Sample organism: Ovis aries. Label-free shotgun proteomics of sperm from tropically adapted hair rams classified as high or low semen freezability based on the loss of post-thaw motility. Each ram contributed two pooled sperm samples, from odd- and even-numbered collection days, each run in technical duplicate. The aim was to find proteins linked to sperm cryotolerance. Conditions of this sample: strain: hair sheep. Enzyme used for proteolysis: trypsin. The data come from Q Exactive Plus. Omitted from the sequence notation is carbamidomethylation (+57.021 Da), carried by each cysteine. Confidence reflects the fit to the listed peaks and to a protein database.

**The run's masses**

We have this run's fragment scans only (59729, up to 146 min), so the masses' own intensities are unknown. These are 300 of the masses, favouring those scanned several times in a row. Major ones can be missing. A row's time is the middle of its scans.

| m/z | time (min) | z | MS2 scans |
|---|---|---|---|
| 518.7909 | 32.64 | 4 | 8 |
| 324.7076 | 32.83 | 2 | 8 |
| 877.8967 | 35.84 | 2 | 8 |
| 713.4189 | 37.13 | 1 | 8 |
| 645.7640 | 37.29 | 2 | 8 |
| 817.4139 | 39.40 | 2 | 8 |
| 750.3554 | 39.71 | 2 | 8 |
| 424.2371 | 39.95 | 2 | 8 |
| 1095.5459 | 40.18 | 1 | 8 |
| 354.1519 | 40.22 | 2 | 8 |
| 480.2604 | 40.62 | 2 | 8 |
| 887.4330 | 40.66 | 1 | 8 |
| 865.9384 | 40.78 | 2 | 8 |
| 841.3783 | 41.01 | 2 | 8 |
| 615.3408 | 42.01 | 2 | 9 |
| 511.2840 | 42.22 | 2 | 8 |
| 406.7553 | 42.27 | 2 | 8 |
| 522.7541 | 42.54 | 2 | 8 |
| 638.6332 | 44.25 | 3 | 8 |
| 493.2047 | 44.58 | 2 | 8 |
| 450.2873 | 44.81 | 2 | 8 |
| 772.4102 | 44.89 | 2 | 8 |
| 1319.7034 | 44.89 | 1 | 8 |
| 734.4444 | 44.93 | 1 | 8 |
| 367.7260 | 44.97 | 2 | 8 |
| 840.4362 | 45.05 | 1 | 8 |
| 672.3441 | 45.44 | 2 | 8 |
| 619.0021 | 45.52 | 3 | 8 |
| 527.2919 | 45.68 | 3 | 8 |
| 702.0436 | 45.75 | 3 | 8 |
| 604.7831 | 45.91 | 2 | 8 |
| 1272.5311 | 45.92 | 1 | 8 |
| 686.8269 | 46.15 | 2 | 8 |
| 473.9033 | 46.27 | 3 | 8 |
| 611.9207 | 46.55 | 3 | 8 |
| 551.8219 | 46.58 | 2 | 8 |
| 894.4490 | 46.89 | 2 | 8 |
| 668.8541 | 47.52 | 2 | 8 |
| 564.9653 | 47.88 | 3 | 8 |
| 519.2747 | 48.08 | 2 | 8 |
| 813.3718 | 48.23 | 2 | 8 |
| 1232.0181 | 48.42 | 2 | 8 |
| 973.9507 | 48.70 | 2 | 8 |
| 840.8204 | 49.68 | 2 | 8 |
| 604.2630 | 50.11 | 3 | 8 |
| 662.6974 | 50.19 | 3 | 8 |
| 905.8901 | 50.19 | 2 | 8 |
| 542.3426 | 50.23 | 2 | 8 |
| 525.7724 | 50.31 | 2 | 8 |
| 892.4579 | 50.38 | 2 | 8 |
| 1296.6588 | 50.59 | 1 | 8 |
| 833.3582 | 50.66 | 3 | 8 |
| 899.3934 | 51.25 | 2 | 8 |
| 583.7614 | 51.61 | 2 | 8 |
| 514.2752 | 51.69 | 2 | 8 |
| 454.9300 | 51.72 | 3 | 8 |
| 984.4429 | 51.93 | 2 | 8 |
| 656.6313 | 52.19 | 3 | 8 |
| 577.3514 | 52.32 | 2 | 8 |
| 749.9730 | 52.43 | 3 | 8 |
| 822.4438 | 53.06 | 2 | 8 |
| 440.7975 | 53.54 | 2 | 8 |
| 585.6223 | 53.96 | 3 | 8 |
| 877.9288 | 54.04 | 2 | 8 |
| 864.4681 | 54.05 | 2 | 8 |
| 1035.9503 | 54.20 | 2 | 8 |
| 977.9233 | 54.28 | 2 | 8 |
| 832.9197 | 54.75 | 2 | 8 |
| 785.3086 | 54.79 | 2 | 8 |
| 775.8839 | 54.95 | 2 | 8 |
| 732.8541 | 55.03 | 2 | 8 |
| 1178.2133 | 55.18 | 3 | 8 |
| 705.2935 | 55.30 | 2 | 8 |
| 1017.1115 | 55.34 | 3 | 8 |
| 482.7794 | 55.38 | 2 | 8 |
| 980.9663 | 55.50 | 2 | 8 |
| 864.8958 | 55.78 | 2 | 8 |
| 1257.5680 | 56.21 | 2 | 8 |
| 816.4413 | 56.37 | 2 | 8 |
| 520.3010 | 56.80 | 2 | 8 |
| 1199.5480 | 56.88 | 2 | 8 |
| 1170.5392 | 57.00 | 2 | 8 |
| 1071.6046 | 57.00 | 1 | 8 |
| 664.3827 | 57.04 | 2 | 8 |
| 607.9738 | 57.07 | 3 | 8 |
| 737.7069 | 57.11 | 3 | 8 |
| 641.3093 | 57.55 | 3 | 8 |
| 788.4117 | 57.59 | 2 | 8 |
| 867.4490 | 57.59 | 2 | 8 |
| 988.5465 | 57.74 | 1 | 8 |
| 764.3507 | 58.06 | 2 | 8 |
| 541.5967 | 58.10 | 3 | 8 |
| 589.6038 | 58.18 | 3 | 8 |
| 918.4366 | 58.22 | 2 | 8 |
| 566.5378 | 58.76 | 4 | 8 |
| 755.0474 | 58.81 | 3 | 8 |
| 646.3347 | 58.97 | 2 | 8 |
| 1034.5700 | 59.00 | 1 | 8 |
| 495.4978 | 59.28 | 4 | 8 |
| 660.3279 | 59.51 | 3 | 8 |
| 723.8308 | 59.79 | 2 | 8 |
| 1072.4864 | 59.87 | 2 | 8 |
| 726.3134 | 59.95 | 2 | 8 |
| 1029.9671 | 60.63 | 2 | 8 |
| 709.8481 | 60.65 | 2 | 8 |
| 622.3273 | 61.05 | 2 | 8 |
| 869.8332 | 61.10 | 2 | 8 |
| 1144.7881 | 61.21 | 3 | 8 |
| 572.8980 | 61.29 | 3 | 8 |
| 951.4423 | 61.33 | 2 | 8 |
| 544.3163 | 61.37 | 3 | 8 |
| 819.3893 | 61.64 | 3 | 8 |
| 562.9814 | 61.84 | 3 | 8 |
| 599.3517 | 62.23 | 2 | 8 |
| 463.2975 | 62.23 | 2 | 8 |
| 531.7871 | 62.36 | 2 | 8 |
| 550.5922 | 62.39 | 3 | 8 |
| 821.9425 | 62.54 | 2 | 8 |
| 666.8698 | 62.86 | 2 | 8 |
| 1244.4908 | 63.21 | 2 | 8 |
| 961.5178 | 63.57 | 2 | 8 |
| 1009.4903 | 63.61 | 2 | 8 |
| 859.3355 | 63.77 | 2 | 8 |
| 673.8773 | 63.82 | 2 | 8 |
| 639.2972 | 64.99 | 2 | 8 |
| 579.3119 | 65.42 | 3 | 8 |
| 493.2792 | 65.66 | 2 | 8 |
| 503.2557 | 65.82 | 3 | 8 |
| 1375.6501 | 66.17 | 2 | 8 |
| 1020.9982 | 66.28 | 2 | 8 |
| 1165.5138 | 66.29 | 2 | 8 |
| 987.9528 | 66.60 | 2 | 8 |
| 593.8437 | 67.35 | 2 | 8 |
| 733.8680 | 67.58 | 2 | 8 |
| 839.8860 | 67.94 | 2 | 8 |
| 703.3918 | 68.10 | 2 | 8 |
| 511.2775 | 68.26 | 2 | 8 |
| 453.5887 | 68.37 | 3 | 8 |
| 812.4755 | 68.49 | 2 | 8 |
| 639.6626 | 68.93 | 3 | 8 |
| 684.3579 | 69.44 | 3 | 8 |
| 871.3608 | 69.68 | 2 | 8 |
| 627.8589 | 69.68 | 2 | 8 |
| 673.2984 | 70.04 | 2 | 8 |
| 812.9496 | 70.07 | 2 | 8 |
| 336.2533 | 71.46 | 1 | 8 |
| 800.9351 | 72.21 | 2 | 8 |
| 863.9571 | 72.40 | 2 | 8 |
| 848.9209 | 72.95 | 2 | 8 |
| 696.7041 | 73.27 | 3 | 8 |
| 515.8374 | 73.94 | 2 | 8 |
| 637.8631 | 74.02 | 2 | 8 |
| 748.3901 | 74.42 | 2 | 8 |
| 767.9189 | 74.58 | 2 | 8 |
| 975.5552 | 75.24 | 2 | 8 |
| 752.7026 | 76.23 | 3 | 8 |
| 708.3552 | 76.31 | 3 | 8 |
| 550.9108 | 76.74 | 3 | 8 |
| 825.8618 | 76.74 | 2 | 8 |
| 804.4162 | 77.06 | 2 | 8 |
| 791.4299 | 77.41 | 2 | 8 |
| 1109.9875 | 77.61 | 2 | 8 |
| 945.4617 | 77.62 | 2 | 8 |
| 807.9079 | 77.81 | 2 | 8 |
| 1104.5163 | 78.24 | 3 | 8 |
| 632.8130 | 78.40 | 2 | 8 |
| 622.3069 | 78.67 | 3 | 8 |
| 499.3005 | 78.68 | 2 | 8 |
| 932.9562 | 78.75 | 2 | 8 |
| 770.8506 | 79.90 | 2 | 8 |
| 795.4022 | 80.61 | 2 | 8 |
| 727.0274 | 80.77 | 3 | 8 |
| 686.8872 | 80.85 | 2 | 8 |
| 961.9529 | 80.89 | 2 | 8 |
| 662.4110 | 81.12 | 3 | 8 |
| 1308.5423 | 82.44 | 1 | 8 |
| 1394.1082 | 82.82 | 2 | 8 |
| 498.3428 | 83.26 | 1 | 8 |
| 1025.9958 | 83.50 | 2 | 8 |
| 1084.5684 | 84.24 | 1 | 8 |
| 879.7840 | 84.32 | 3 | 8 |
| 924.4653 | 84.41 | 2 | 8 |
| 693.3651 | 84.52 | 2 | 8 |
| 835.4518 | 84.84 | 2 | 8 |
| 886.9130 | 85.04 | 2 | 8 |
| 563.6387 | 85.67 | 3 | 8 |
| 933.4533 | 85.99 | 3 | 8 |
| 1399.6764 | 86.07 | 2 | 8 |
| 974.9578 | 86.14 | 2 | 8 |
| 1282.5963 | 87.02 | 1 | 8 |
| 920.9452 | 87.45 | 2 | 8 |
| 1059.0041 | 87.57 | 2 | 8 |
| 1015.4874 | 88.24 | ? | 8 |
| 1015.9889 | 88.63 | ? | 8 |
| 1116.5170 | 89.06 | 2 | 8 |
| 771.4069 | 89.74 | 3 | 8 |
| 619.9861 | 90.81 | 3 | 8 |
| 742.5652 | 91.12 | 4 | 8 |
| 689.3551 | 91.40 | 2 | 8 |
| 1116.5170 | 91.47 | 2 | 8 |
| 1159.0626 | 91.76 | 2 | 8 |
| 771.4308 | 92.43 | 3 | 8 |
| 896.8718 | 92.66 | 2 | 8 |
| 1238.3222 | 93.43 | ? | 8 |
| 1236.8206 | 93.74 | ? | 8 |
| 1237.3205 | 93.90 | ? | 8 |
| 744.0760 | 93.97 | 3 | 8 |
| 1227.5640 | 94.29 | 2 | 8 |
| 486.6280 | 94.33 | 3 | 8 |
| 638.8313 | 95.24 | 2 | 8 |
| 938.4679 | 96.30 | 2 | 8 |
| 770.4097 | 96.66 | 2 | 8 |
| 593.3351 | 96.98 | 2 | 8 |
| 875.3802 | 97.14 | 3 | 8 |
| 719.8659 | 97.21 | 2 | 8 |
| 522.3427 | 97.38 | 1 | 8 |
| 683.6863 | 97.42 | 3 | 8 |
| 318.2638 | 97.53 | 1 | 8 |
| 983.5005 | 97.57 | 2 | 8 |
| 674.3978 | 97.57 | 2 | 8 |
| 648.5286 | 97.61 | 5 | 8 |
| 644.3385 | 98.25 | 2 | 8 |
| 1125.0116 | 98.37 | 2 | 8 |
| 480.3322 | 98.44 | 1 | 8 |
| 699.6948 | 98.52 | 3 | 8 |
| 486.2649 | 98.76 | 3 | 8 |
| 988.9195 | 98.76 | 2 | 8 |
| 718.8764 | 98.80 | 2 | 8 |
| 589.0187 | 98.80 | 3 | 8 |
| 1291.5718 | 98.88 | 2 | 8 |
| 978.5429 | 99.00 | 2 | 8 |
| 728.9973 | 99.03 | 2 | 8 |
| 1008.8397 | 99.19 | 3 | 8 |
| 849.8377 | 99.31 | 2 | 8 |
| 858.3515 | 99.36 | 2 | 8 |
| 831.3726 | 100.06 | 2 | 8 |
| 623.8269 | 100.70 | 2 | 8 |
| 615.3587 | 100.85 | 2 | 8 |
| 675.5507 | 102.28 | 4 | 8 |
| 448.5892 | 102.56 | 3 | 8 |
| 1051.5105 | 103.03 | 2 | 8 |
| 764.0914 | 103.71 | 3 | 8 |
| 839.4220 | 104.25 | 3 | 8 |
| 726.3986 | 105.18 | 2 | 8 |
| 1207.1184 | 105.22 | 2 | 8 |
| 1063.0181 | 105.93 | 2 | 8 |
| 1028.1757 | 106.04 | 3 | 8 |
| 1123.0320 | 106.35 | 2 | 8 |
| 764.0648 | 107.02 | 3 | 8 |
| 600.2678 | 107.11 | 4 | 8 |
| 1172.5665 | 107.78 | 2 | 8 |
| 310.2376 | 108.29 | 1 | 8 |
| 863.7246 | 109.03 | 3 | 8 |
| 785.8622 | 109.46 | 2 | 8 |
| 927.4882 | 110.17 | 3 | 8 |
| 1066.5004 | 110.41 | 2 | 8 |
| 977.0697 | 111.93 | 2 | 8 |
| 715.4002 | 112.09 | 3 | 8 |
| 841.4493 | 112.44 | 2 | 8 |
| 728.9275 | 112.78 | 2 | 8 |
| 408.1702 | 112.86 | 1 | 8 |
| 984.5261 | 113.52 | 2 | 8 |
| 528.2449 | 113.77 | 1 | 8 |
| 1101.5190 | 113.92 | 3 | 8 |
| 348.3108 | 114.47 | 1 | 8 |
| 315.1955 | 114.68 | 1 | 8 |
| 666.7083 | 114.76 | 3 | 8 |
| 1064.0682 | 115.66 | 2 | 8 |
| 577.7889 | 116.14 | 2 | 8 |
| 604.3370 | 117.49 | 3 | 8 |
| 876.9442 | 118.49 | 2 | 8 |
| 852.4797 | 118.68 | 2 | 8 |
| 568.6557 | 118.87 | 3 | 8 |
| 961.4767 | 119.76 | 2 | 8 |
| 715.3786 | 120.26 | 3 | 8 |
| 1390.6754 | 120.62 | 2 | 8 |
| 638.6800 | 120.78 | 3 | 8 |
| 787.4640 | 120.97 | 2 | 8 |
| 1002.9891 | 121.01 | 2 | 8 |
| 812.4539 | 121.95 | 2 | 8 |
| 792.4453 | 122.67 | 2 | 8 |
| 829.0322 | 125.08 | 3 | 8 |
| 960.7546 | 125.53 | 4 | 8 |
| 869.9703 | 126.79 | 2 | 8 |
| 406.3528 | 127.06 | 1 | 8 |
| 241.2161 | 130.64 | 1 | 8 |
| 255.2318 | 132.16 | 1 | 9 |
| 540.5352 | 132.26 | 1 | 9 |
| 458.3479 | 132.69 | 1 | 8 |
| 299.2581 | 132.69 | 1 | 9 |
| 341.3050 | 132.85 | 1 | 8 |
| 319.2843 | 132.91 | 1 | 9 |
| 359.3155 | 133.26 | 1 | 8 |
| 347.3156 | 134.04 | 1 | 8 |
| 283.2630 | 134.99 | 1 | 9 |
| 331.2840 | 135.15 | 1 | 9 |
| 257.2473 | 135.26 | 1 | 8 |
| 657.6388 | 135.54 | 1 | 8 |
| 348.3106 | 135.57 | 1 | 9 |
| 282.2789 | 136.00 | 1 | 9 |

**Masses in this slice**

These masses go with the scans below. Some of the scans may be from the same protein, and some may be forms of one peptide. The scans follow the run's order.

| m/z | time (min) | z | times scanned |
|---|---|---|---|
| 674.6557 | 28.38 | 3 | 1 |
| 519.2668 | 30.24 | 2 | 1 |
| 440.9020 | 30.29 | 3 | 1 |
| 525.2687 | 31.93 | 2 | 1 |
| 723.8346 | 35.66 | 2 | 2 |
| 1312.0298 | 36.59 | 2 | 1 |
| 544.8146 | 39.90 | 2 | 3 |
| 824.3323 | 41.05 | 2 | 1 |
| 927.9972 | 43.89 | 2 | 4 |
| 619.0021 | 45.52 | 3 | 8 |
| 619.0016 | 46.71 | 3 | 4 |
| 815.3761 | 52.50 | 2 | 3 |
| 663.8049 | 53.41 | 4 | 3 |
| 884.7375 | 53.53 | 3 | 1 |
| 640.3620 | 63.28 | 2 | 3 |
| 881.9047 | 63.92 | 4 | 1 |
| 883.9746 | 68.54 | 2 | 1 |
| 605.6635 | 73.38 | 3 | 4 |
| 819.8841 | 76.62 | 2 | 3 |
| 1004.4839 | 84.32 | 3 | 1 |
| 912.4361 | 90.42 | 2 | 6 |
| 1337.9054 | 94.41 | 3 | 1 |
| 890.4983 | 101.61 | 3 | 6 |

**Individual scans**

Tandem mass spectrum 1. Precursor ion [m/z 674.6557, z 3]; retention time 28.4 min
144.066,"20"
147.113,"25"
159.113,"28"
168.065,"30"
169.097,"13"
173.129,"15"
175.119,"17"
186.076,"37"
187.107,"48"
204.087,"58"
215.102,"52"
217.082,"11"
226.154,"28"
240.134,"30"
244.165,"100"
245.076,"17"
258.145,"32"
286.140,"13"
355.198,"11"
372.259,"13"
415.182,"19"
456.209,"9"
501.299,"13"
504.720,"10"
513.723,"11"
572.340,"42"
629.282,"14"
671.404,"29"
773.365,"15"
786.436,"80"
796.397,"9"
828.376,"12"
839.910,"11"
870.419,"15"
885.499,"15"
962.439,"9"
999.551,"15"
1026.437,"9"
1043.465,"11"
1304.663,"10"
Sequence: VDESDATSTDSKKDAVEPK
Match probability: 90%
Annotation: 147.113 is y1, 187.107 is y3++, 215.102 is b2, 226.154 is y2-H2O, 244.165 is y2, 286.140 is internal DAV, 355.198 is y3-H2O, 415.182 is internal DAVE, 786.436 is y7, 796.397 is y15++, 839.910 is y16++, 1304.663 is y12

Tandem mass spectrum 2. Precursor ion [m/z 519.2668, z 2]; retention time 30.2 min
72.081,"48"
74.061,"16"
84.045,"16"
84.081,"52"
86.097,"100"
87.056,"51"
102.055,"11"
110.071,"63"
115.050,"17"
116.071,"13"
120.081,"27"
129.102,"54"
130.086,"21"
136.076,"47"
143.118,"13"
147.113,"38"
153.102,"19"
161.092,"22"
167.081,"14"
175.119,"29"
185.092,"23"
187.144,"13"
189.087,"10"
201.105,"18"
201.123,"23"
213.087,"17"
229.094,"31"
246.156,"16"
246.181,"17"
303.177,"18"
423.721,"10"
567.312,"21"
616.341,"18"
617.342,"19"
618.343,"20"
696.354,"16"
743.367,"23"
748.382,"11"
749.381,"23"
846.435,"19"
Sequence: GGNLEASYVK
Match probability: 99%
Annotation: 72.081 is imm V, 84.045 is imm E-H2O, 84.081 is imm K-NH3, 86.097 is imm L/I, 87.056 is a2, 102.055 is imm E, 115.050 is b2, 129.102 is y1-H2O, 130.086 is y1-NH3, 136.076 is imm Y, 147.113 is y1, 229.094 is b3, 246.181 is y2, 567.312 is y5, 696.354 is y6

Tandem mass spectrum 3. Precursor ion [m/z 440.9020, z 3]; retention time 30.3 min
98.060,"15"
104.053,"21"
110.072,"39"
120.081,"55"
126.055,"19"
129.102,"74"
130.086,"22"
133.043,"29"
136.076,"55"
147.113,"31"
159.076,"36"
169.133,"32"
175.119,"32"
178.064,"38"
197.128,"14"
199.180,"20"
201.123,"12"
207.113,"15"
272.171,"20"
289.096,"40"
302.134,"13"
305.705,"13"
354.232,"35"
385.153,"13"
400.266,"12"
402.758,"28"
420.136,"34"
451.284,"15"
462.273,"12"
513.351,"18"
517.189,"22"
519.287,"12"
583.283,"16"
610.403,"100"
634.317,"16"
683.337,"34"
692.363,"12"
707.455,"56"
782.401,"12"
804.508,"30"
Sequence: CQMPPPPLKPR
Match probability: 99%
Annotation: 104.053 is imm M, 133.043 is a1, 175.119 is y1, 272.171 is y2, 289.096 is b2, 305.705 is y5++, 354.232 is y6++, 400.266 is y3, 402.758 is y7++, 420.136 is b3, 451.284 is y8++, 513.351 is y4, 517.189 is b4, 610.403 is y5, 707.455 is y6, 804.508 is y7

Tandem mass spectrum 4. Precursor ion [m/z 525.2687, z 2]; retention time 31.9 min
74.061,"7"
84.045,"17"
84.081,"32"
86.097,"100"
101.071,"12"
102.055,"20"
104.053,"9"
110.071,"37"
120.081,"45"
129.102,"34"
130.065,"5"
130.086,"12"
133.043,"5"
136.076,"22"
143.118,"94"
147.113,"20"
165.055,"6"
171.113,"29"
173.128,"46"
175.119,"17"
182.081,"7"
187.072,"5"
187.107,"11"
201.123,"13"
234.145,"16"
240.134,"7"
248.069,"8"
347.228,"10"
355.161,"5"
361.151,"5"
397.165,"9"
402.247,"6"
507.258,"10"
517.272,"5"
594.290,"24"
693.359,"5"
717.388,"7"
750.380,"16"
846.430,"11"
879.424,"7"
Sequence: GLEGVSCLSK
Match probability: 99%
Annotation: 84.045 is imm E-H2O, 84.081 is imm K-NH3, 86.097 is imm L/I, 102.055 is imm E, 129.102 is y1-H2O, 130.086 is y1-NH3, 133.043 is imm C(cam), 143.118 is a2, 147.113 is y1, 171.113 is b2, 187.072 is internal EG, 187.107 is internal VS, 234.145 is y2, 248.069 is internal SC, 347.228 is y3, 361.151 is internal SCL, 507.258 is y4, 594.290 is y5, 693.359 is y6, 750.380 is y7, 879.424 is y8
Apparently also in the isolation window: TVESIDNLR [z=2] - 175.119 is y1, 201.123 is b2, 402.247 is y3, 517.272 is y4, 717.388 is y6, 846.430 is y7

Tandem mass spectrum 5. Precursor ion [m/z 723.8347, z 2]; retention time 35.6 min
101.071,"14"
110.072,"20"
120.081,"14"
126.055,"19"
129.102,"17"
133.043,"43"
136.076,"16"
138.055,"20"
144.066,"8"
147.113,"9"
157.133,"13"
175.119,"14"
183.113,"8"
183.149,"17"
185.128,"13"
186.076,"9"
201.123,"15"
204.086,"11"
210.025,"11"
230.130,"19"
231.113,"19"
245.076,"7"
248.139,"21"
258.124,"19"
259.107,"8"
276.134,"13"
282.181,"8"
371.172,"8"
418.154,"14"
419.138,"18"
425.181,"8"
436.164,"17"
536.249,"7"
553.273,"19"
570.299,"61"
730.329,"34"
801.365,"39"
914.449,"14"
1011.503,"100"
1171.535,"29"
Sequence: QFCPLACPPNSR
Match probability: 99%
Annotation: 101.071 is a1, 120.081 is imm F, 133.043 is imm C(cam), 157.133 is internal LA-CO, 175.119 is y1, 185.128 is internal LA, 248.139 is a2, 258.124 is b2-H2O, 259.107 is b2-NH3, 276.134 is b2, 282.181 is internal PLA, 371.172 is internal CPL, 418.154 is b3-H2O, 419.138 is b3-NH3, 436.164 is b3, 553.273 is y5-NH3, 570.299 is y5, 730.329 is y6, 801.365 is y7, 914.449 is y8, 1011.503 is y9, 1171.535 is y10

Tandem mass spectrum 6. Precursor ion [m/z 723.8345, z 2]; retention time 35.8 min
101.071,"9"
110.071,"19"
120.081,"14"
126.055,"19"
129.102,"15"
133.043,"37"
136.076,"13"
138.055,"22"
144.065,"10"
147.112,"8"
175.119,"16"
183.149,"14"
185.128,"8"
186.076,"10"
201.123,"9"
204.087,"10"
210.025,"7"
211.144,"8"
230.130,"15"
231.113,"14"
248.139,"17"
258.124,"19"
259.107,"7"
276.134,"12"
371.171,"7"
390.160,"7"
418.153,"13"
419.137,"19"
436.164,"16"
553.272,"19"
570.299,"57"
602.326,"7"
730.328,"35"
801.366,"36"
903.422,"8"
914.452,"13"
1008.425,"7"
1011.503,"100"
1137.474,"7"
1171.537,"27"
The same precursor as scan 5 and at about the same time. Shared peaks include scan 5's b3, y1, y5, y6, y7, y8, y9 and y10.
Sequence: QFCPLACPPNSR
Match probability: 99%
Annotation: 101.071 is a1, 120.081 is imm F, 133.043 is imm C(cam), 175.119 is y1, 183.149 is internal PL-CO, 185.128 is internal LA, 211.144 is internal PL, 248.139 is a2, 258.124 is b2-H2O, 259.107 is b2-NH3, 276.134 is b2, 418.153 is b3-H2O, 419.137 is b3-NH3, 436.164 is b3, 553.272 is y5-NH3, 570.299 is y5, 730.328 is y6, 801.366 is y7, 914.452 is y8, 1011.503 is y9, 1171.537 is y10

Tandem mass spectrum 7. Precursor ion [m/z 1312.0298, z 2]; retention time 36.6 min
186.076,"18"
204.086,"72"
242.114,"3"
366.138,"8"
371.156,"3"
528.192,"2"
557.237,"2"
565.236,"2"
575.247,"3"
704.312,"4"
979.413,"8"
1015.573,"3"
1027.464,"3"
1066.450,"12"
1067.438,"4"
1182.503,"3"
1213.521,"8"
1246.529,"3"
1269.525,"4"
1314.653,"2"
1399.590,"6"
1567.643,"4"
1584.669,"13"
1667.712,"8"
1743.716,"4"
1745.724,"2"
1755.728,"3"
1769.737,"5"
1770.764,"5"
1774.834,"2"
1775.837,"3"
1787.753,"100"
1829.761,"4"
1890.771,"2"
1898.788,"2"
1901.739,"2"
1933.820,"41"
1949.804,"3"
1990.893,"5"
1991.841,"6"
Sequence: not identified

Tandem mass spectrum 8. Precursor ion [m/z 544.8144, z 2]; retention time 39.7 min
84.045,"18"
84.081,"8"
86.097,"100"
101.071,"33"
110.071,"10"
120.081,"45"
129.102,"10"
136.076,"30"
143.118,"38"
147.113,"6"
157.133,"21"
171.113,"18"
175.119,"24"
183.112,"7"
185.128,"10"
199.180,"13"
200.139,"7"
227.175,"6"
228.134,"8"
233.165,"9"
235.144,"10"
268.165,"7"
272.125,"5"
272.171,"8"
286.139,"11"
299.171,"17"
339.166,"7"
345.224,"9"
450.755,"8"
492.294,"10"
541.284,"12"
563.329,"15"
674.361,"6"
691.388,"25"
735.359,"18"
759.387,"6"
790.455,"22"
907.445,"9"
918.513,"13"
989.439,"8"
Sequence: AVQVQAFGIR
Match probability: 99%
Annotation: 84.045 is imm Q-NH3, 86.097 is imm L/I, 101.071 is imm Q, 120.081 is imm F, 143.118 is a2, 171.113 is b2, 175.119 is y1, 200.139 is internal VQ-CO, 228.134 is internal VQ, 299.171 is b3, 345.224 is y3, 492.294 is y4, 563.329 is y5, 674.361 is y6-NH3, 691.388 is y6, 790.455 is y7, 918.513 is y8

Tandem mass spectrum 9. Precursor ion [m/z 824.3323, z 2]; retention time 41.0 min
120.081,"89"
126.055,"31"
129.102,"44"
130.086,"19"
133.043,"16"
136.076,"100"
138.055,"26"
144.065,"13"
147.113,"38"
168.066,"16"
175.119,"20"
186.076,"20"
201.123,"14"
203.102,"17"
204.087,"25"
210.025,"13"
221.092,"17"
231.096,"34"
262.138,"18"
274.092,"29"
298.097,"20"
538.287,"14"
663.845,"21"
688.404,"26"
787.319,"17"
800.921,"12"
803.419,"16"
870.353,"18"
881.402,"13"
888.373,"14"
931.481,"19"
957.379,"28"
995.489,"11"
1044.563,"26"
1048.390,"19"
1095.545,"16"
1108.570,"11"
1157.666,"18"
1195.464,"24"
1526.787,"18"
Sequence: CHPYGTATCFVYGD
Match probability: 70%
Annotation: 120.081 is imm F, 133.043 is a1, 136.076 is imm Y, 298.097 is b2, 787.319 is b7, 870.353 is b8-H2O, 888.373 is b8, 1048.390 is b9, 1195.464 is b10

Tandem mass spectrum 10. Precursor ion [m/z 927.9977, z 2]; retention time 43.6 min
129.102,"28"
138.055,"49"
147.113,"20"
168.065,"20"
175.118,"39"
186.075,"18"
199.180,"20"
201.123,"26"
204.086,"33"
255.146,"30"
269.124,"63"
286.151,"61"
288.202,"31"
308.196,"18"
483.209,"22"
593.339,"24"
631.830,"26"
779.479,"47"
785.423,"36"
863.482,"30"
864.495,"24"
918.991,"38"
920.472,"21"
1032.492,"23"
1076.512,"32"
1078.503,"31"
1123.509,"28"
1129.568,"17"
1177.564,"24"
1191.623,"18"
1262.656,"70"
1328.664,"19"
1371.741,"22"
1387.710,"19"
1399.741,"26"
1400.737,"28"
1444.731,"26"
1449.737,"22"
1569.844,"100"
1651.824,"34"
Sequence: ERPPLPPCEPILPSPR
Match probability: 90%
Annotation: 175.118 is y1, 255.146 is y2-NH3, 269.124 is b2-NH3, 286.151 is b2, 308.196 is internal PPL, 593.339 is b5, 631.830 is y11++, 779.479 is y7, 785.423 is y14++, 863.482 is y15++, 918.991 is parent-H2O++, 1076.512 is b9, 1262.656 is y11, 1371.741 is a12, 1399.741 is b12, 1400.737 is b12 M+1, 1569.844 is y14

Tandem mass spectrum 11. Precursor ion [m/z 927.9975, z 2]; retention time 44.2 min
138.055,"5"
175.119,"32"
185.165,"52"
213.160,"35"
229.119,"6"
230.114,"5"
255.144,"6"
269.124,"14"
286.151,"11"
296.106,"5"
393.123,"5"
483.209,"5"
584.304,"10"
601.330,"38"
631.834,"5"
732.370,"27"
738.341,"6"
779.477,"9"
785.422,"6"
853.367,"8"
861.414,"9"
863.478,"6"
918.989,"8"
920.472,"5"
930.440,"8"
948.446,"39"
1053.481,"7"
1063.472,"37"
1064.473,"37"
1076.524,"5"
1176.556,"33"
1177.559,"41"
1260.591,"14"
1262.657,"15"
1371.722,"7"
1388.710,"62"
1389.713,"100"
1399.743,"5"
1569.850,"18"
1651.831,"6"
Same precursor as scan 10. Shared peaks include that scan's b12, y1, y7, y11, y11++, y14, y14++ and y15++.
Sequence: ERPPLPPCEPILPSPR
Match probability: 90%
Annotation: 175.119 is y1, 255.144 is y2-NH3, 269.124 is b2-NH3, 286.151 is b2, 631.834 is y11++, 779.477 is y7, 785.422 is y14++, 863.478 is y15++, 918.989 is parent-H2O++, 1076.524 is b9, 1262.657 is y11, 1399.743 is b12, 1569.850 is y14

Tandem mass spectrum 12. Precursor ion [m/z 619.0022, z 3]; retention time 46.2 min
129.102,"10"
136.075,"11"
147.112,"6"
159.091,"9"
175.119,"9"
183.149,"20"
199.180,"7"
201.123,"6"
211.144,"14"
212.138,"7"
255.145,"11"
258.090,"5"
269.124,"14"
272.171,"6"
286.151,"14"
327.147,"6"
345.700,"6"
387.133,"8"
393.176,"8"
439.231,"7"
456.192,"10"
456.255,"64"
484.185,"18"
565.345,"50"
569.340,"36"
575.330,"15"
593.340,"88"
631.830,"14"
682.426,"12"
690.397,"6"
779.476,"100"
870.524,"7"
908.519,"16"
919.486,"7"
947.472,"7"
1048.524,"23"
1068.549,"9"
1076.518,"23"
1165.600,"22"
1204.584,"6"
The same neutral mass as scan 10, in a different charge state, but 3 min later. Shared peaks include that scan's b2, b5, b9, y1, y7 and y11++.
Sequence: ERPPLPPCEPILPSPR
Match probability: 99%
Annotation: 175.119 is y1, 183.149 is internal PL-CO, 211.144 is internal PL, 255.145 is y2-NH3, 258.090 is internal PC, 269.124 is b2-NH3, 272.171 is y2, 286.151 is b2, 345.700 is b6++, 387.133 is internal PCE, 439.231 is y4-NH3, 456.255 is y4, 484.185 is internal PPCE, 565.345 is a5, 569.340 is y5, 575.330 is b5-H2O, 593.340 is b5, 631.830 is y11++, 682.426 is y6, 690.397 is b6, 779.476 is y7, 908.519 is y8, 919.486 is a8, 947.472 is b8, 1048.524 is a9, 1068.549 is y9, 1076.518 is b9, 1165.600 is y10

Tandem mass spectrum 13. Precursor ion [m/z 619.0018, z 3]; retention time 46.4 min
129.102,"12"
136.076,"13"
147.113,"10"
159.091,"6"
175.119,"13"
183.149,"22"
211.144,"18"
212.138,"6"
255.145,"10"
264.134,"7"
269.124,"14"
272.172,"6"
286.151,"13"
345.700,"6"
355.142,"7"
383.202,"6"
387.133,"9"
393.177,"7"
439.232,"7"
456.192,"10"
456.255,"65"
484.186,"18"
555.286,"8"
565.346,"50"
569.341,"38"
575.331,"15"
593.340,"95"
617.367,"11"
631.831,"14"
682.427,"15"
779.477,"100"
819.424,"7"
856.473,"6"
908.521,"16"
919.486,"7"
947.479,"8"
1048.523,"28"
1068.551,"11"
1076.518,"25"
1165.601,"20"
Same precursor as scan 12 and at about the same time. Recurring here: scan 12's y4, y5, y6, y7, y8, y9, y10 and y11++.
Sequence: ERPPLPPCEPILPSPR
Match probability: 99%
Annotation: 175.119 is y1, 183.149 is internal PL-CO, 211.144 is internal PL, 255.145 is y2-NH3, 269.124 is b2-NH3, 272.172 is y2, 286.151 is b2, 345.700 is b6++, 355.142 is internal PPC, 383.202 is b3, 387.133 is internal PCE, 439.232 is y4-NH3, 456.255 is y4, 484.186 is internal PPCE, 565.346 is a5, 569.341 is y5, 575.331 is b5-H2O, 593.340 is b5, 631.831 is y11++, 682.427 is y6, 779.477 is y7, 908.521 is y8, 919.486 is a8, 947.479 is b8, 1048.523 is a9, 1068.551 is y9, 1076.518 is b9, 1165.601 is y10

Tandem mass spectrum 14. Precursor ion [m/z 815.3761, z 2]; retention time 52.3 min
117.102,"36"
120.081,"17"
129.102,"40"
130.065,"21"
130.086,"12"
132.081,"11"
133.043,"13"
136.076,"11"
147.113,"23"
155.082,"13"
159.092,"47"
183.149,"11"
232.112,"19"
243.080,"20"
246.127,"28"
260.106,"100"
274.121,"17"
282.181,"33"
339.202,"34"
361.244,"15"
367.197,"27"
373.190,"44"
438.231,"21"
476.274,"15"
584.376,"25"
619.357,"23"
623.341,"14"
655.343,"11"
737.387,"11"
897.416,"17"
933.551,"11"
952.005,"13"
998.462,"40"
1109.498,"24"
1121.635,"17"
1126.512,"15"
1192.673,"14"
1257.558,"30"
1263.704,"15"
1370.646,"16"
Sequence: VCLMQTCNFDTLK
Match probability: 99%
Annotation: 120.081 is imm F, 129.102 is y1-H2O, 130.086 is y1-NH3, 133.043 is imm C(cam), 147.113 is y1, 232.112 is a2, 246.127 is internal CL-CO, 260.106 is b2, 274.121 is internal CL, 361.244 is y3, 373.190 is b3, 476.274 is y4, 623.341 is y5, 737.387 is y6, 897.416 is y7, 998.462 is y8, 1109.498 is y9-NH3, 1126.512 is y9, 1257.558 is y10, 1370.646 is y11

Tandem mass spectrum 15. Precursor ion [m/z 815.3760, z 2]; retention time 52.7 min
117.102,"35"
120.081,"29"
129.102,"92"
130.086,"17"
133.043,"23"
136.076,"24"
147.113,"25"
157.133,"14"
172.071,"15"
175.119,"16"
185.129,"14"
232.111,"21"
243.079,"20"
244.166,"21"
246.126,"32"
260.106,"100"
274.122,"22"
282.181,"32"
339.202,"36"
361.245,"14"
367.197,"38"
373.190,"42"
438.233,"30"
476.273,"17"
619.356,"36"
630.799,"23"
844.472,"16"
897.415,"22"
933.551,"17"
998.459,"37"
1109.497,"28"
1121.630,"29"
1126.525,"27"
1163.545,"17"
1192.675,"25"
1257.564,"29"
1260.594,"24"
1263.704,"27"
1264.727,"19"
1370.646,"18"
The same precursor as scan 14 and at about the same time. The peaks in common include scan 14's y1, y3, y4, y7, y8, y9, y10 and y11.
Sequence: VCLMQTCNFDTLK
Match probability: 99%
Annotation: 120.081 is imm F, 129.102 is y1-H2O, 130.086 is y1-NH3, 133.043 is imm C(cam), 147.113 is y1, 232.111 is a2, 260.106 is b2, 361.245 is y3, 373.190 is b3, 476.273 is y4, 897.415 is y7, 998.459 is y8, 1109.497 is y9-NH3, 1126.525 is y9, 1257.564 is y10, 1370.646 is y11

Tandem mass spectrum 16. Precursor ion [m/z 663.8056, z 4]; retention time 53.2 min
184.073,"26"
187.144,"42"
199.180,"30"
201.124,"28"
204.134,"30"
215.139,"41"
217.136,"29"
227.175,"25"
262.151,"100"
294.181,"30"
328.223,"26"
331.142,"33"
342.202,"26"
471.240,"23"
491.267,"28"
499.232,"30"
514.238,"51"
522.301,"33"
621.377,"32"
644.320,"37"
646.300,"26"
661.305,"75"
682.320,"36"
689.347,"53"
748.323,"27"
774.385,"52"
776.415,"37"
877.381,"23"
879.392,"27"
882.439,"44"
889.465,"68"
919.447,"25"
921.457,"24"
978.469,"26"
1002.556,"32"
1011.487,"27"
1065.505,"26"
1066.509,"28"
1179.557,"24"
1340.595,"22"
Sequence: PACGLLCKPGCVCNSGFLFHDSR
Match probability: 90%
Annotation: 262.151 is y2, 331.142 is internal CGL, 471.240 is a5, 499.232 is b5, 514.238 is y4, 661.305 is y5, 774.385 is y6, 882.439 is b8-H2O, 921.457 is y7, 978.469 is y8, 1065.505 is y9, 1066.509 is y9 M+1, 1179.557 is y10

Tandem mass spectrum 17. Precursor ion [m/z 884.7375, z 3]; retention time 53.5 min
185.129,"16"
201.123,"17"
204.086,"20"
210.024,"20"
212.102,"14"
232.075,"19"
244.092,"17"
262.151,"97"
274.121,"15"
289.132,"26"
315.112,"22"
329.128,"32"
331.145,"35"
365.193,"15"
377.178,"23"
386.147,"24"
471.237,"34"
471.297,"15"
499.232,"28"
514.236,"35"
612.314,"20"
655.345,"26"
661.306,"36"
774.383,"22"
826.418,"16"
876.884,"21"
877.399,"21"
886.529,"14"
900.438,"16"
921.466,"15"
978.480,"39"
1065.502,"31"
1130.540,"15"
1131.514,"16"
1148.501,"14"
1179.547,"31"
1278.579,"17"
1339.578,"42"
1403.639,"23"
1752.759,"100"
Same neutral mass as scan 16, in a different charge state and at about the same time. Recurring here: that scan's y2, y4, y5, y6, y7, y8, y9 and y10.
Sequence: PACGLLCKPGCVCNSGFLFHDSR
Match probability: 99%
Annotation: 232.075 is internal AC, 262.151 is y2, 274.121 is internal LC, 289.132 is internal CK, 315.112 is internal PGC, 329.128 is b3, 331.145 is internal CGL, 377.178 is y3, 386.147 is b4, 471.237 is a5, 499.232 is b5, 514.236 is y4, 612.314 is b6, 661.306 is y5, 774.383 is y6, 876.884 is y15++, 900.438 is b8, 921.466 is y7, 978.480 is y8, 1065.502 is y9, 1179.547 is y10, 1339.578 is y11, 1752.759 is y15

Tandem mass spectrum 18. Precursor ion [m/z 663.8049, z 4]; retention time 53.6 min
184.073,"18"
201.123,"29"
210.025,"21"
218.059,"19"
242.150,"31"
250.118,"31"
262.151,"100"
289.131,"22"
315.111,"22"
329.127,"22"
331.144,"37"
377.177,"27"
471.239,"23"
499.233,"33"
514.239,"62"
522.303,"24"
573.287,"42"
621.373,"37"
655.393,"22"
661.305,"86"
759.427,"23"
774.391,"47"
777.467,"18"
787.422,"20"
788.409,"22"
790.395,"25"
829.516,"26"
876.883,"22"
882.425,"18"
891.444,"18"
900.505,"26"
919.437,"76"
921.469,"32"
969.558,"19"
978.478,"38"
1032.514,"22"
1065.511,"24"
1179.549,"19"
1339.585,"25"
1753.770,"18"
Same neutral mass as scan 17, at another charge and at about the same time. The peaks in common include scan 17's y4, y5, y6, y8, y9, y10, y11 and y15++.
Sequence: PACGLLCKPGCVCNSGFLFHDSR
Match probability: 99%
Annotation: 218.059 is internal CG, 262.151 is y2, 289.131 is internal CK, 315.111 is internal PGC, 329.127 is b3, 331.144 is internal CGL, 377.177 is y3, 471.239 is a5, 499.233 is b5, 514.239 is y4, 661.305 is y5, 774.391 is y6, 876.883 is y15++, 882.425 is b8-H2O, 978.478 is y8, 1065.511 is y9, 1179.549 is y10, 1339.585 is y11

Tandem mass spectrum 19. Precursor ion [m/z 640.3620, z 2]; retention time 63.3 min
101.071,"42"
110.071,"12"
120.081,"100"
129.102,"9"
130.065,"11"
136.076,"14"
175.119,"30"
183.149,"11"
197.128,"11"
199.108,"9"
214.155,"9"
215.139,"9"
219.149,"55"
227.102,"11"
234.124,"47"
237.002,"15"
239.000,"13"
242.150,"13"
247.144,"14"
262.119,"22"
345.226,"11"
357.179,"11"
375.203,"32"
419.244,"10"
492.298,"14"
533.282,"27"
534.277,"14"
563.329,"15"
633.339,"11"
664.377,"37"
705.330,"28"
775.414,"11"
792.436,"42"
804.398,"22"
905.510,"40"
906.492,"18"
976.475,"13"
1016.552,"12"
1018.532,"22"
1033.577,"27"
Sequence: FVQLQTAFGLR
Match probability: 99%
Annotation: 101.071 is imm Q, 120.081 is imm F, 175.119 is y1, 214.155 is internal QL-CO, 219.149 is a2, 242.150 is internal QL, 247.144 is b2, 345.226 is y3, 375.203 is b3, 492.298 is y4, 563.329 is y5, 664.377 is y6, 775.414 is y7-NH3, 792.436 is y7, 1016.552 is y9-NH3, 1033.577 is y9
Apparently also in the isolation window: NFLTVGDWTAR [z=2] - 262.119 is b2, 533.282 is y4, 705.330 is y6, 804.398 is y7, 1018.532 is y9

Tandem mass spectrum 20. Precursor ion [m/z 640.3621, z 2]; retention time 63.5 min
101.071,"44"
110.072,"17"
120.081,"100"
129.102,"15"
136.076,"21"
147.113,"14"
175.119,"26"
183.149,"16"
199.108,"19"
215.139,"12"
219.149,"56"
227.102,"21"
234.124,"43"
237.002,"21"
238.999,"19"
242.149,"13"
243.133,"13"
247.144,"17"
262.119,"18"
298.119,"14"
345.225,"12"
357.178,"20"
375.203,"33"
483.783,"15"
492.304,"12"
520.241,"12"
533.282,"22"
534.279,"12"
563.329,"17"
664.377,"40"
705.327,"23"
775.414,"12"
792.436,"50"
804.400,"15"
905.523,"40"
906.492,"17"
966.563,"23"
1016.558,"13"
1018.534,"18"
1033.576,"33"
The same precursor as scan 19 and at about the same time. Recurring here: that scan's b2, b3, y1, y3, y5, y6, y7 and y9.
Sequence: FVQLQTAFGLR
Match probability: 99%
Annotation: 101.071 is imm Q, 120.081 is imm F, 175.119 is y1, 219.149 is a2, 242.149 is internal QL, 247.144 is b2, 345.225 is y3, 375.203 is b3, 563.329 is y5, 664.377 is y6, 775.414 is y7-NH3, 792.436 is y7, 905.523 is y8, 1016.558 is y9-NH3, 1033.576 is y9
Apparently also in the isolation window: NFLTVGDWTAR [z=2] - 262.119 is b2, 533.282 is y4, 705.327 is y6, 804.400 is y7, 1018.534 is y9

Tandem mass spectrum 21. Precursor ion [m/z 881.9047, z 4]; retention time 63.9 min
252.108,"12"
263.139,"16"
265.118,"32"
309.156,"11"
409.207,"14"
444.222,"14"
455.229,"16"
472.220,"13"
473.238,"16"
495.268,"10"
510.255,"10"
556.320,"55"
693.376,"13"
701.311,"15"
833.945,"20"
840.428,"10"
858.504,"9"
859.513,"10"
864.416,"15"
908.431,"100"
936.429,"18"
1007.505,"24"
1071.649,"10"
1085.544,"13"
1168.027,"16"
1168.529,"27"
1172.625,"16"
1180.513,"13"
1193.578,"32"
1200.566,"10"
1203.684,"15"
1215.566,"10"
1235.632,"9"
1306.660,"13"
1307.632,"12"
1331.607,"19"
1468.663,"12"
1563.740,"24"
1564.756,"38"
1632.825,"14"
Sequence: PSFASGTAPPGGYPSGEGYYLHMDSSAFHPGGVAR
Match probability: 60%
Annotation: 309.156 is internal PPGG, 472.220 is b5-H2O, 556.320 is y6, 693.376 is y7, 1085.544 is y11, 1168.027 is y22++, 1168.529 is y22++ M+1, 1200.566 is y12, 1331.607 is y13, 1468.663 is y14, 1563.740 is y15-H2O, 1564.756 is y15-H2O M+1

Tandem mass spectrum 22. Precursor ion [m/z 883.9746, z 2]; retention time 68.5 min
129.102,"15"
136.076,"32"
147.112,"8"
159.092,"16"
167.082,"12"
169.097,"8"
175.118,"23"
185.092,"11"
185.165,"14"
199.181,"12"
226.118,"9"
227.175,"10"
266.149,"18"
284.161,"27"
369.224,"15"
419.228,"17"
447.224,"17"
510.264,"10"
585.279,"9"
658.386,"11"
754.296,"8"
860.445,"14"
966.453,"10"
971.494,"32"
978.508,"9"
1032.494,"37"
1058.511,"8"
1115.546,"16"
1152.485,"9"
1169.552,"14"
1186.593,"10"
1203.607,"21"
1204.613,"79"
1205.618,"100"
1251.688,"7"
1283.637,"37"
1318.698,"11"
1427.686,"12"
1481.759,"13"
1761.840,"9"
Sequence: LLLGSPAGSPPSSLWER
Match probability: 99%
Annotation: 159.092 is imm W, 175.118 is y1, 199.181 is a2, 226.118 is internal PAG, 227.175 is b2, 585.279 is y11-NH3++, 971.494 is y8, 1115.546 is y10, 1169.552 is y11-NH3, 1186.593 is y11, 1283.637 is y12, 1427.686 is y14

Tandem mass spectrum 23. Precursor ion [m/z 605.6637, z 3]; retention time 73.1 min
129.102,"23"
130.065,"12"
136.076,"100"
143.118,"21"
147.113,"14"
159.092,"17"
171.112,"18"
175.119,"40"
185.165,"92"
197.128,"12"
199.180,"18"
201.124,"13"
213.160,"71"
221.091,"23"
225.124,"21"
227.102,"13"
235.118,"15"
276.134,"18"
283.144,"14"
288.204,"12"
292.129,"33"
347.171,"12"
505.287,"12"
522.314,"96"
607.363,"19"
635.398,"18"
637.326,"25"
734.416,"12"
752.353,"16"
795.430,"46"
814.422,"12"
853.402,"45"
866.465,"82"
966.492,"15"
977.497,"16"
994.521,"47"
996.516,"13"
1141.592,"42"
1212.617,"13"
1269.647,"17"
Sequence: LVVAYGAFQACLPHLR
Match probability: 99%
Annotation: 136.076 is imm Y, 143.118 is internal VA-CO, 171.112 is internal VA, 175.119 is y1, 185.165 is a2, 213.160 is b2, 221.091 is internal YG, 235.118 is internal PH, 276.134 is internal FQ, 288.204 is y2, 292.129 is internal AYG, 347.171 is internal AFQ, 505.287 is y4-NH3, 522.314 is y4, 635.398 is y5, 795.430 is y6, 866.465 is y7, 977.497 is y8-NH3, 994.521 is y8, 1141.592 is y9, 1269.647 is y11

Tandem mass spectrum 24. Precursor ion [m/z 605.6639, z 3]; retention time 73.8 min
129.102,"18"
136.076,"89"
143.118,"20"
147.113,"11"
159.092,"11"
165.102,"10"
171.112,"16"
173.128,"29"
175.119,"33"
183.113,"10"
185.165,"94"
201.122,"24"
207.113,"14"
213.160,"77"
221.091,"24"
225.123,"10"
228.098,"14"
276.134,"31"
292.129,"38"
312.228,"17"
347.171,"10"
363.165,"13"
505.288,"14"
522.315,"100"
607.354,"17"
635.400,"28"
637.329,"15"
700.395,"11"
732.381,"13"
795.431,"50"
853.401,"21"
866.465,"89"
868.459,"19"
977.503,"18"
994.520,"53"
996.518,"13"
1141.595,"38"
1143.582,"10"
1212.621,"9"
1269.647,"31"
The same precursor as scan 23. The peaks in common include scan 23's y1, y4, y5, y6, y7, y8, y9 and y11.
Sequence: LVVAYGAFQACLPHLR
Match probability: 99%
Annotation: 136.076 is imm Y, 143.118 is internal VA-CO, 171.112 is internal VA, 175.119 is y1, 185.165 is a2, 213.160 is b2, 221.091 is internal YG, 276.134 is internal FQ, 292.129 is internal AYG, 312.228 is b3, 347.171 is internal AFQ, 363.165 is internal AYGA, 505.288 is y4-NH3, 522.315 is y4, 635.400 is y5, 795.431 is y6, 866.465 is y7, 977.503 is y8-NH3, 994.520 is y8, 1141.595 is y9, 1212.621 is y10, 1269.647 is y11

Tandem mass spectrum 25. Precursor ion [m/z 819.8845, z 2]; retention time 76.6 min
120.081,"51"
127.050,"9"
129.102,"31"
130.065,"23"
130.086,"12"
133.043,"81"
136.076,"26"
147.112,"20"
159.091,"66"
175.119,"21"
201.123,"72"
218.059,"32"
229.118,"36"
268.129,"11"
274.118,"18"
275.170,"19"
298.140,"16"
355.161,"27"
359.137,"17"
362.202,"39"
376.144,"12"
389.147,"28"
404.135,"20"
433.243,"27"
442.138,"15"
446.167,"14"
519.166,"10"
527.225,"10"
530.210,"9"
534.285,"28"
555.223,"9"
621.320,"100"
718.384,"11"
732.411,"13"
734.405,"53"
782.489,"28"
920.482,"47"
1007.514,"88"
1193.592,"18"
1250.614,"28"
Sequence: DLCGWSWISTASGAK
Match probability: 99%
Annotation: 129.102 is y1-H2O, 130.086 is y1-NH3, 133.043 is imm C(cam), 147.112 is y1, 159.091 is imm W, 201.123 is a2, 218.059 is internal CG, 229.118 is b2, 274.118 is internal WS, 275.170 is y3, 362.202 is y4, 389.147 is b3, 404.135 is internal CGW, 433.243 is y5, 446.167 is b4, 534.285 is y6, 621.320 is y7, 734.405 is y8, 920.482 is y9, 1007.514 is y10, 1193.592 is y11, 1250.614 is y12

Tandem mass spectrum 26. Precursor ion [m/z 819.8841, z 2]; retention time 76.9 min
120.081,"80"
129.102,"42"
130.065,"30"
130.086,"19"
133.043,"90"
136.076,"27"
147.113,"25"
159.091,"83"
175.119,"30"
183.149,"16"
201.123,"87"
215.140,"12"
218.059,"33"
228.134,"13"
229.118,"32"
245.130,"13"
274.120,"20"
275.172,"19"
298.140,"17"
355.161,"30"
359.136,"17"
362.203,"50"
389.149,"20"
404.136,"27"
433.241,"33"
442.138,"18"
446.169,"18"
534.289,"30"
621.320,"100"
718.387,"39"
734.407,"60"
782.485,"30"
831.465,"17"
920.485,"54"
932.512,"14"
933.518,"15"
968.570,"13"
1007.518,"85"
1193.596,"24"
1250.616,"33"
The same precursor as scan 25 and at about the same time. Shared peaks include scan 25's y5, y6, y7, y8, y9, y10, y11 and y12.
Sequence: DLCGWSWISTASGAK
Match probability: 99%
Annotation: 129.102 is y1-H2O, 130.086 is y1-NH3, 133.043 is imm C(cam), 147.113 is y1, 159.091 is imm W, 201.123 is a2, 218.059 is internal CG, 229.118 is b2, 274.120 is internal LC, 275.172 is y3, 362.203 is y4, 389.149 is b3, 404.136 is internal CGW, 433.241 is y5, 446.169 is b4, 534.289 is y6, 621.320 is y7, 734.407 is y8, 920.485 is y9, 1007.518 is y10, 1193.596 is y11, 1250.616 is y12

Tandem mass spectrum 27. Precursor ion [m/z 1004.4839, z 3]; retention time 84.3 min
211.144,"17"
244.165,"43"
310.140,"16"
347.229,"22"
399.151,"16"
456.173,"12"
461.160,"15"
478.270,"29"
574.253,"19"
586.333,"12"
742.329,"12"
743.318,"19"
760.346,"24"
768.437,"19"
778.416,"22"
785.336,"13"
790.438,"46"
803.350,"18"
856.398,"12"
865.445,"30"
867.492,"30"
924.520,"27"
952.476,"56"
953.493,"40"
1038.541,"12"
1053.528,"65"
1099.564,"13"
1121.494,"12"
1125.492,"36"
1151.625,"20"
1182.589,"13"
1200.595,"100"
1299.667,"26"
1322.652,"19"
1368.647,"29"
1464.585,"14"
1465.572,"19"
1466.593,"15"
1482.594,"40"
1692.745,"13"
Sequence: KGPTGVLDVGPEGDFSSPGDGYYMLLDPK
Match probability: 90%
Annotation: 244.165 is y2, 768.437 is b8, 867.492 is b9, 924.520 is b10, 1099.564 is y9, 1322.652 is b14, 1368.647 is y12

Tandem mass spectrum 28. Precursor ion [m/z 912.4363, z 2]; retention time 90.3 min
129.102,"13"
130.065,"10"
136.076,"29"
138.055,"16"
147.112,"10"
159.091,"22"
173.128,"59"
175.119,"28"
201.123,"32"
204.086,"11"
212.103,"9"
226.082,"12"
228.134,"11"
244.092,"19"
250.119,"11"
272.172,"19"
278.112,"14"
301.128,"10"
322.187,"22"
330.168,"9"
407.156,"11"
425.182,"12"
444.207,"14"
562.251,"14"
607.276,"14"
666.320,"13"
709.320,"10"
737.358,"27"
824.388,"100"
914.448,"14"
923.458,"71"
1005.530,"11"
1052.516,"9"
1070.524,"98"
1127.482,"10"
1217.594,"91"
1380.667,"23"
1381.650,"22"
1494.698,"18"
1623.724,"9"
Sequence: SLENYFFVSATNEFR
Match probability: 99%
Annotation: 136.076 is imm Y, 173.128 is a2, 175.119 is y1, 201.123 is b2, 226.082 is internal EN-H2O, 244.092 is internal EN, 250.119 is internal NY-CO, 278.112 is internal NY, 322.187 is y2, 330.168 is b3, 407.156 is internal ENY, 425.182 is internal NYF, 444.207 is b4, 607.276 is b5, 666.320 is y5, 737.358 is y6, 824.388 is y7, 923.458 is y8, 1052.516 is y9-H2O, 1070.524 is y9, 1217.594 is y10, 1380.667 is y11, 1494.698 is y12

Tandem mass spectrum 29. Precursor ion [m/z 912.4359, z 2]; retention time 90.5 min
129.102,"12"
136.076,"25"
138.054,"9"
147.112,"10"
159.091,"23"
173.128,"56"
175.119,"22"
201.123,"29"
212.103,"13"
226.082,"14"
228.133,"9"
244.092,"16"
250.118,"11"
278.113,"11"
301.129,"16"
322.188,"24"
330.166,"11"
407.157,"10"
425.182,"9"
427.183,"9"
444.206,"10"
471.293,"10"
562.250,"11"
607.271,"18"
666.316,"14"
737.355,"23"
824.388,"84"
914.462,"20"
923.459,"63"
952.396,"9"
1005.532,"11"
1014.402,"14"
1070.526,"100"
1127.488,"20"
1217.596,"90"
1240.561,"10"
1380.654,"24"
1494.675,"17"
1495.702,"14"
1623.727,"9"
Same precursor as scan 28 and at about the same time. Recurring here: that scan's y5, y6, y7, y8, y9, y10, y11 and y12.
Sequence: SLENYFFVSATNEFR
Match probability: 99%
Annotation: 136.076 is imm Y, 173.128 is a2, 175.119 is y1, 201.123 is b2, 226.082 is internal EN-H2O, 244.092 is internal EN, 250.118 is internal NY-CO, 278.113 is internal NY, 322.188 is y2, 330.166 is b3, 407.157 is internal ENY, 425.182 is internal NYF, 427.183 is b4-NH3, 444.206 is b4, 607.271 is b5, 666.316 is y5, 737.355 is y6, 824.388 is y7, 923.459 is y8, 1070.526 is y9, 1217.596 is y10, 1380.654 is y11, 1494.675 is y12, 1623.727 is y13

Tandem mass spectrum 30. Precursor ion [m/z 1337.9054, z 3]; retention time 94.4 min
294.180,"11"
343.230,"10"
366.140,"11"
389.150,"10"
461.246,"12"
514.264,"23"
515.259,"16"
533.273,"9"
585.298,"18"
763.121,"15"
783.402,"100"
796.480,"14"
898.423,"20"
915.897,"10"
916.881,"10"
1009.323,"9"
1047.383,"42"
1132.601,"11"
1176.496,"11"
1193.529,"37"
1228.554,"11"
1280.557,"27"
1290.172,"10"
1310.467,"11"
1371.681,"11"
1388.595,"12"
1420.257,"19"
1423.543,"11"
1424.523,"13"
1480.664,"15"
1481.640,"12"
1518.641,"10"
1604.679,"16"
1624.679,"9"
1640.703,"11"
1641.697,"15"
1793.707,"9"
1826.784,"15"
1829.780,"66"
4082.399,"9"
Sequence: CVEGCECNPGFILSGLQCVPQSECGCLDPTAGYFK via the M+2 peak
Match probability: 90%
Annotation: 294.180 is y2, 389.150 is b3, 514.264 is y4, 585.298 is y5, 783.402 is y7, 898.423 is y8, 1009.323 is b8, 1228.554 is y11, 1310.467 is b11, 1388.595 is y12, 1423.543 is b12, 1518.641 is b13-H2O, 1604.679 is y14, 1829.780 is y16

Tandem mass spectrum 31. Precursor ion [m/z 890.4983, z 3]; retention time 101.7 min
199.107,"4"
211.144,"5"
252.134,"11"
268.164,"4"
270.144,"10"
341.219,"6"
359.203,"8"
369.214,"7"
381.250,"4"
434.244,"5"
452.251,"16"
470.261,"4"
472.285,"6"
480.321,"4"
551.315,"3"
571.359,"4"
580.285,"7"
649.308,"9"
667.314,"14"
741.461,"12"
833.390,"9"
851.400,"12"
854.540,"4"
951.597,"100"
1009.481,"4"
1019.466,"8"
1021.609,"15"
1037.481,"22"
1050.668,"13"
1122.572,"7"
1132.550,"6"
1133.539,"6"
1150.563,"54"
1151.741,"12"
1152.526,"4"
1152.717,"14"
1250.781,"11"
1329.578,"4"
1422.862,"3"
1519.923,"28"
Sequence: HVNTQSPSWIPTAVTVPLGLVLPSR
Match probability: 99%
Annotation: 199.107 is internal PT, 211.144 is internal IP, 252.134 is internal PTA-H2O, 268.164 is internal PLG, 270.144 is internal PTA, 359.203 is y3, 369.214 is internal PTAV, 381.250 is internal PLGL, 470.261 is internal PTAVT, 472.285 is y4, 480.321 is internal PLGLV, 571.359 is y5, 580.285 is b5, 649.308 is b6-H2O, 667.314 is b6, 741.461 is y7, 833.390 is b8-H2O, 851.400 is b8, 854.540 is y8, 951.597 is y9, 1009.481 is a9, 1019.466 is b9-H2O, 1037.481 is b9, 1050.668 is y10, 1122.572 is a10, 1132.550 is b10-H2O, 1133.539 is b10-NH3, 1150.563 is b10, 1250.781 is y12, 1422.862 is y14, 1519.923 is y15

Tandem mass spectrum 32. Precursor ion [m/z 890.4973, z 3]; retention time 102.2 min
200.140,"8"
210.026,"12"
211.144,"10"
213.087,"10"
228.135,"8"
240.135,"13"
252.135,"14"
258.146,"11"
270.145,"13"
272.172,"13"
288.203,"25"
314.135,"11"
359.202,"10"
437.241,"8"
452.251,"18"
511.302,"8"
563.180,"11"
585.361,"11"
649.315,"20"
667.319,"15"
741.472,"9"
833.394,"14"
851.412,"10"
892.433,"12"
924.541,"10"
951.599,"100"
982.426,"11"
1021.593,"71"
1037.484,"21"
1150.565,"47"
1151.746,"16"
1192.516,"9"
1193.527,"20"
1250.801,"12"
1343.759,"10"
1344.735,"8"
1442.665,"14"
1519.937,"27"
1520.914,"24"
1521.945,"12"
The same precursor as scan 31 and at about the same time. Shared peaks include that scan's b8, b9, b10, y3, y7, y9, y12 and y15.
Sequence: HVNTQSPSWIPTAVTVPLGLVLPSR
Match probability: 90%
Annotation: 211.144 is internal IP, 228.135 is y4-NH3++, 252.135 is internal PTA-H2O, 270.145 is internal PTA, 359.202 is y3, 649.315 is b6-H2O, 667.319 is b6, 741.472 is y7, 833.394 is b8-H2O, 851.412 is b8, 951.599 is y9, 1037.484 is b9, 1150.565 is b10, 1250.801 is y12, 1519.937 is y15

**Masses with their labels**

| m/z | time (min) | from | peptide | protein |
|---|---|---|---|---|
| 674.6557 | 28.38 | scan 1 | VDESDATSTDSKKDAVEPK | CYLC1 |
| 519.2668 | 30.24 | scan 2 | GGNLEASYVK | ZAN |
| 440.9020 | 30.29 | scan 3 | CQMPPPPLKPR | CYLC1 |
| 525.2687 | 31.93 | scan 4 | GLEGVSCLSK | ZAN |
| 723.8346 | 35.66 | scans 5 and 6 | QFCPLACPPNSR | ZAN |
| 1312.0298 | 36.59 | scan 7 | unassigned | - |
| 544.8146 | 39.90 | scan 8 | AVQVQAFGIR | ZAN |
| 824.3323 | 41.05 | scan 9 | CHPYGTATCFVYGD (uncertain) | ZAN, if the peptide is right |
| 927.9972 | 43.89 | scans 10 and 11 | ERPPLPPCEPILPSPR | CYLC1 |
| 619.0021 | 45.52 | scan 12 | ERPPLPPCEPILPSPR | CYLC1 |
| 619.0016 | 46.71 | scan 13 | ERPPLPPCEPILPSPR | CYLC1 |
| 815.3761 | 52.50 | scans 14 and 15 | VCLMQTCNFDTLK | ZAN |
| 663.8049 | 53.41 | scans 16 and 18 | PACGLLCKPGCVCNSGFLFHDSR | ZAN |
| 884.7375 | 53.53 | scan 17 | PACGLLCKPGCVCNSGFLFHDSR | ZAN |
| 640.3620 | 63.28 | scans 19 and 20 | FVQLQTAFGLR | ZAN |
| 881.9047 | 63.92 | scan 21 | PSFASGTAPPGGYPSGEGYYLHMDSSAFHPGGVAR (uncertain) | ZAN, if the peptide is right |
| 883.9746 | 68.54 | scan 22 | LLLGSPAGSPPSSLWER | ZAN |
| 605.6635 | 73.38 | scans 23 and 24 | LVVAYGAFQACLPHLR | ZAN |
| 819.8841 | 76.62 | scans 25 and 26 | DLCGWSWISTASGAK | ZAN |
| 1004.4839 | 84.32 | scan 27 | KGPTGVLDVGPEGDFSSPGDGYYMLLDPK | ZAN |
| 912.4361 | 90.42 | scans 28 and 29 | SLENYFFVSATNEFR | ZAN |
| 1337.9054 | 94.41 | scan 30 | CVEGCECNPGFILSGLQCVPQSECGCLDPTAGYFK via the M+2 peak | ZAN |
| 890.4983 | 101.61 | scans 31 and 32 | HVNTQSPSWIPTAVTVPLGLVLPSR | ZAN |

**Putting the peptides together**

- Scans 1, 3, 10, 11, 12 and 13: 3 peptides of Cylicin 1 (CYLC1, A0AC11C7W4). These scans cover residues 614-632, 661-676 and 683-693 of its 707 residues.
- Scans 2, 4, 5, 6, 8, 14, 15, 16, 17, 18, 19, 20, 22, 23, 24, 25, 26, 27, 28, 29, 30, 31 and 32: 14 peptides of Zonadhesin (ZAN, A0AC11E957). These scans cover residues 201-225, 255-282, 287-315, 517-533, 1161-1183, 1300-1309, 1352-1362, 1453-1468, 1515-1526, 1551-1585 and 1671-1705 of its 2929 residues. Scans 9 and 21 may belong here too.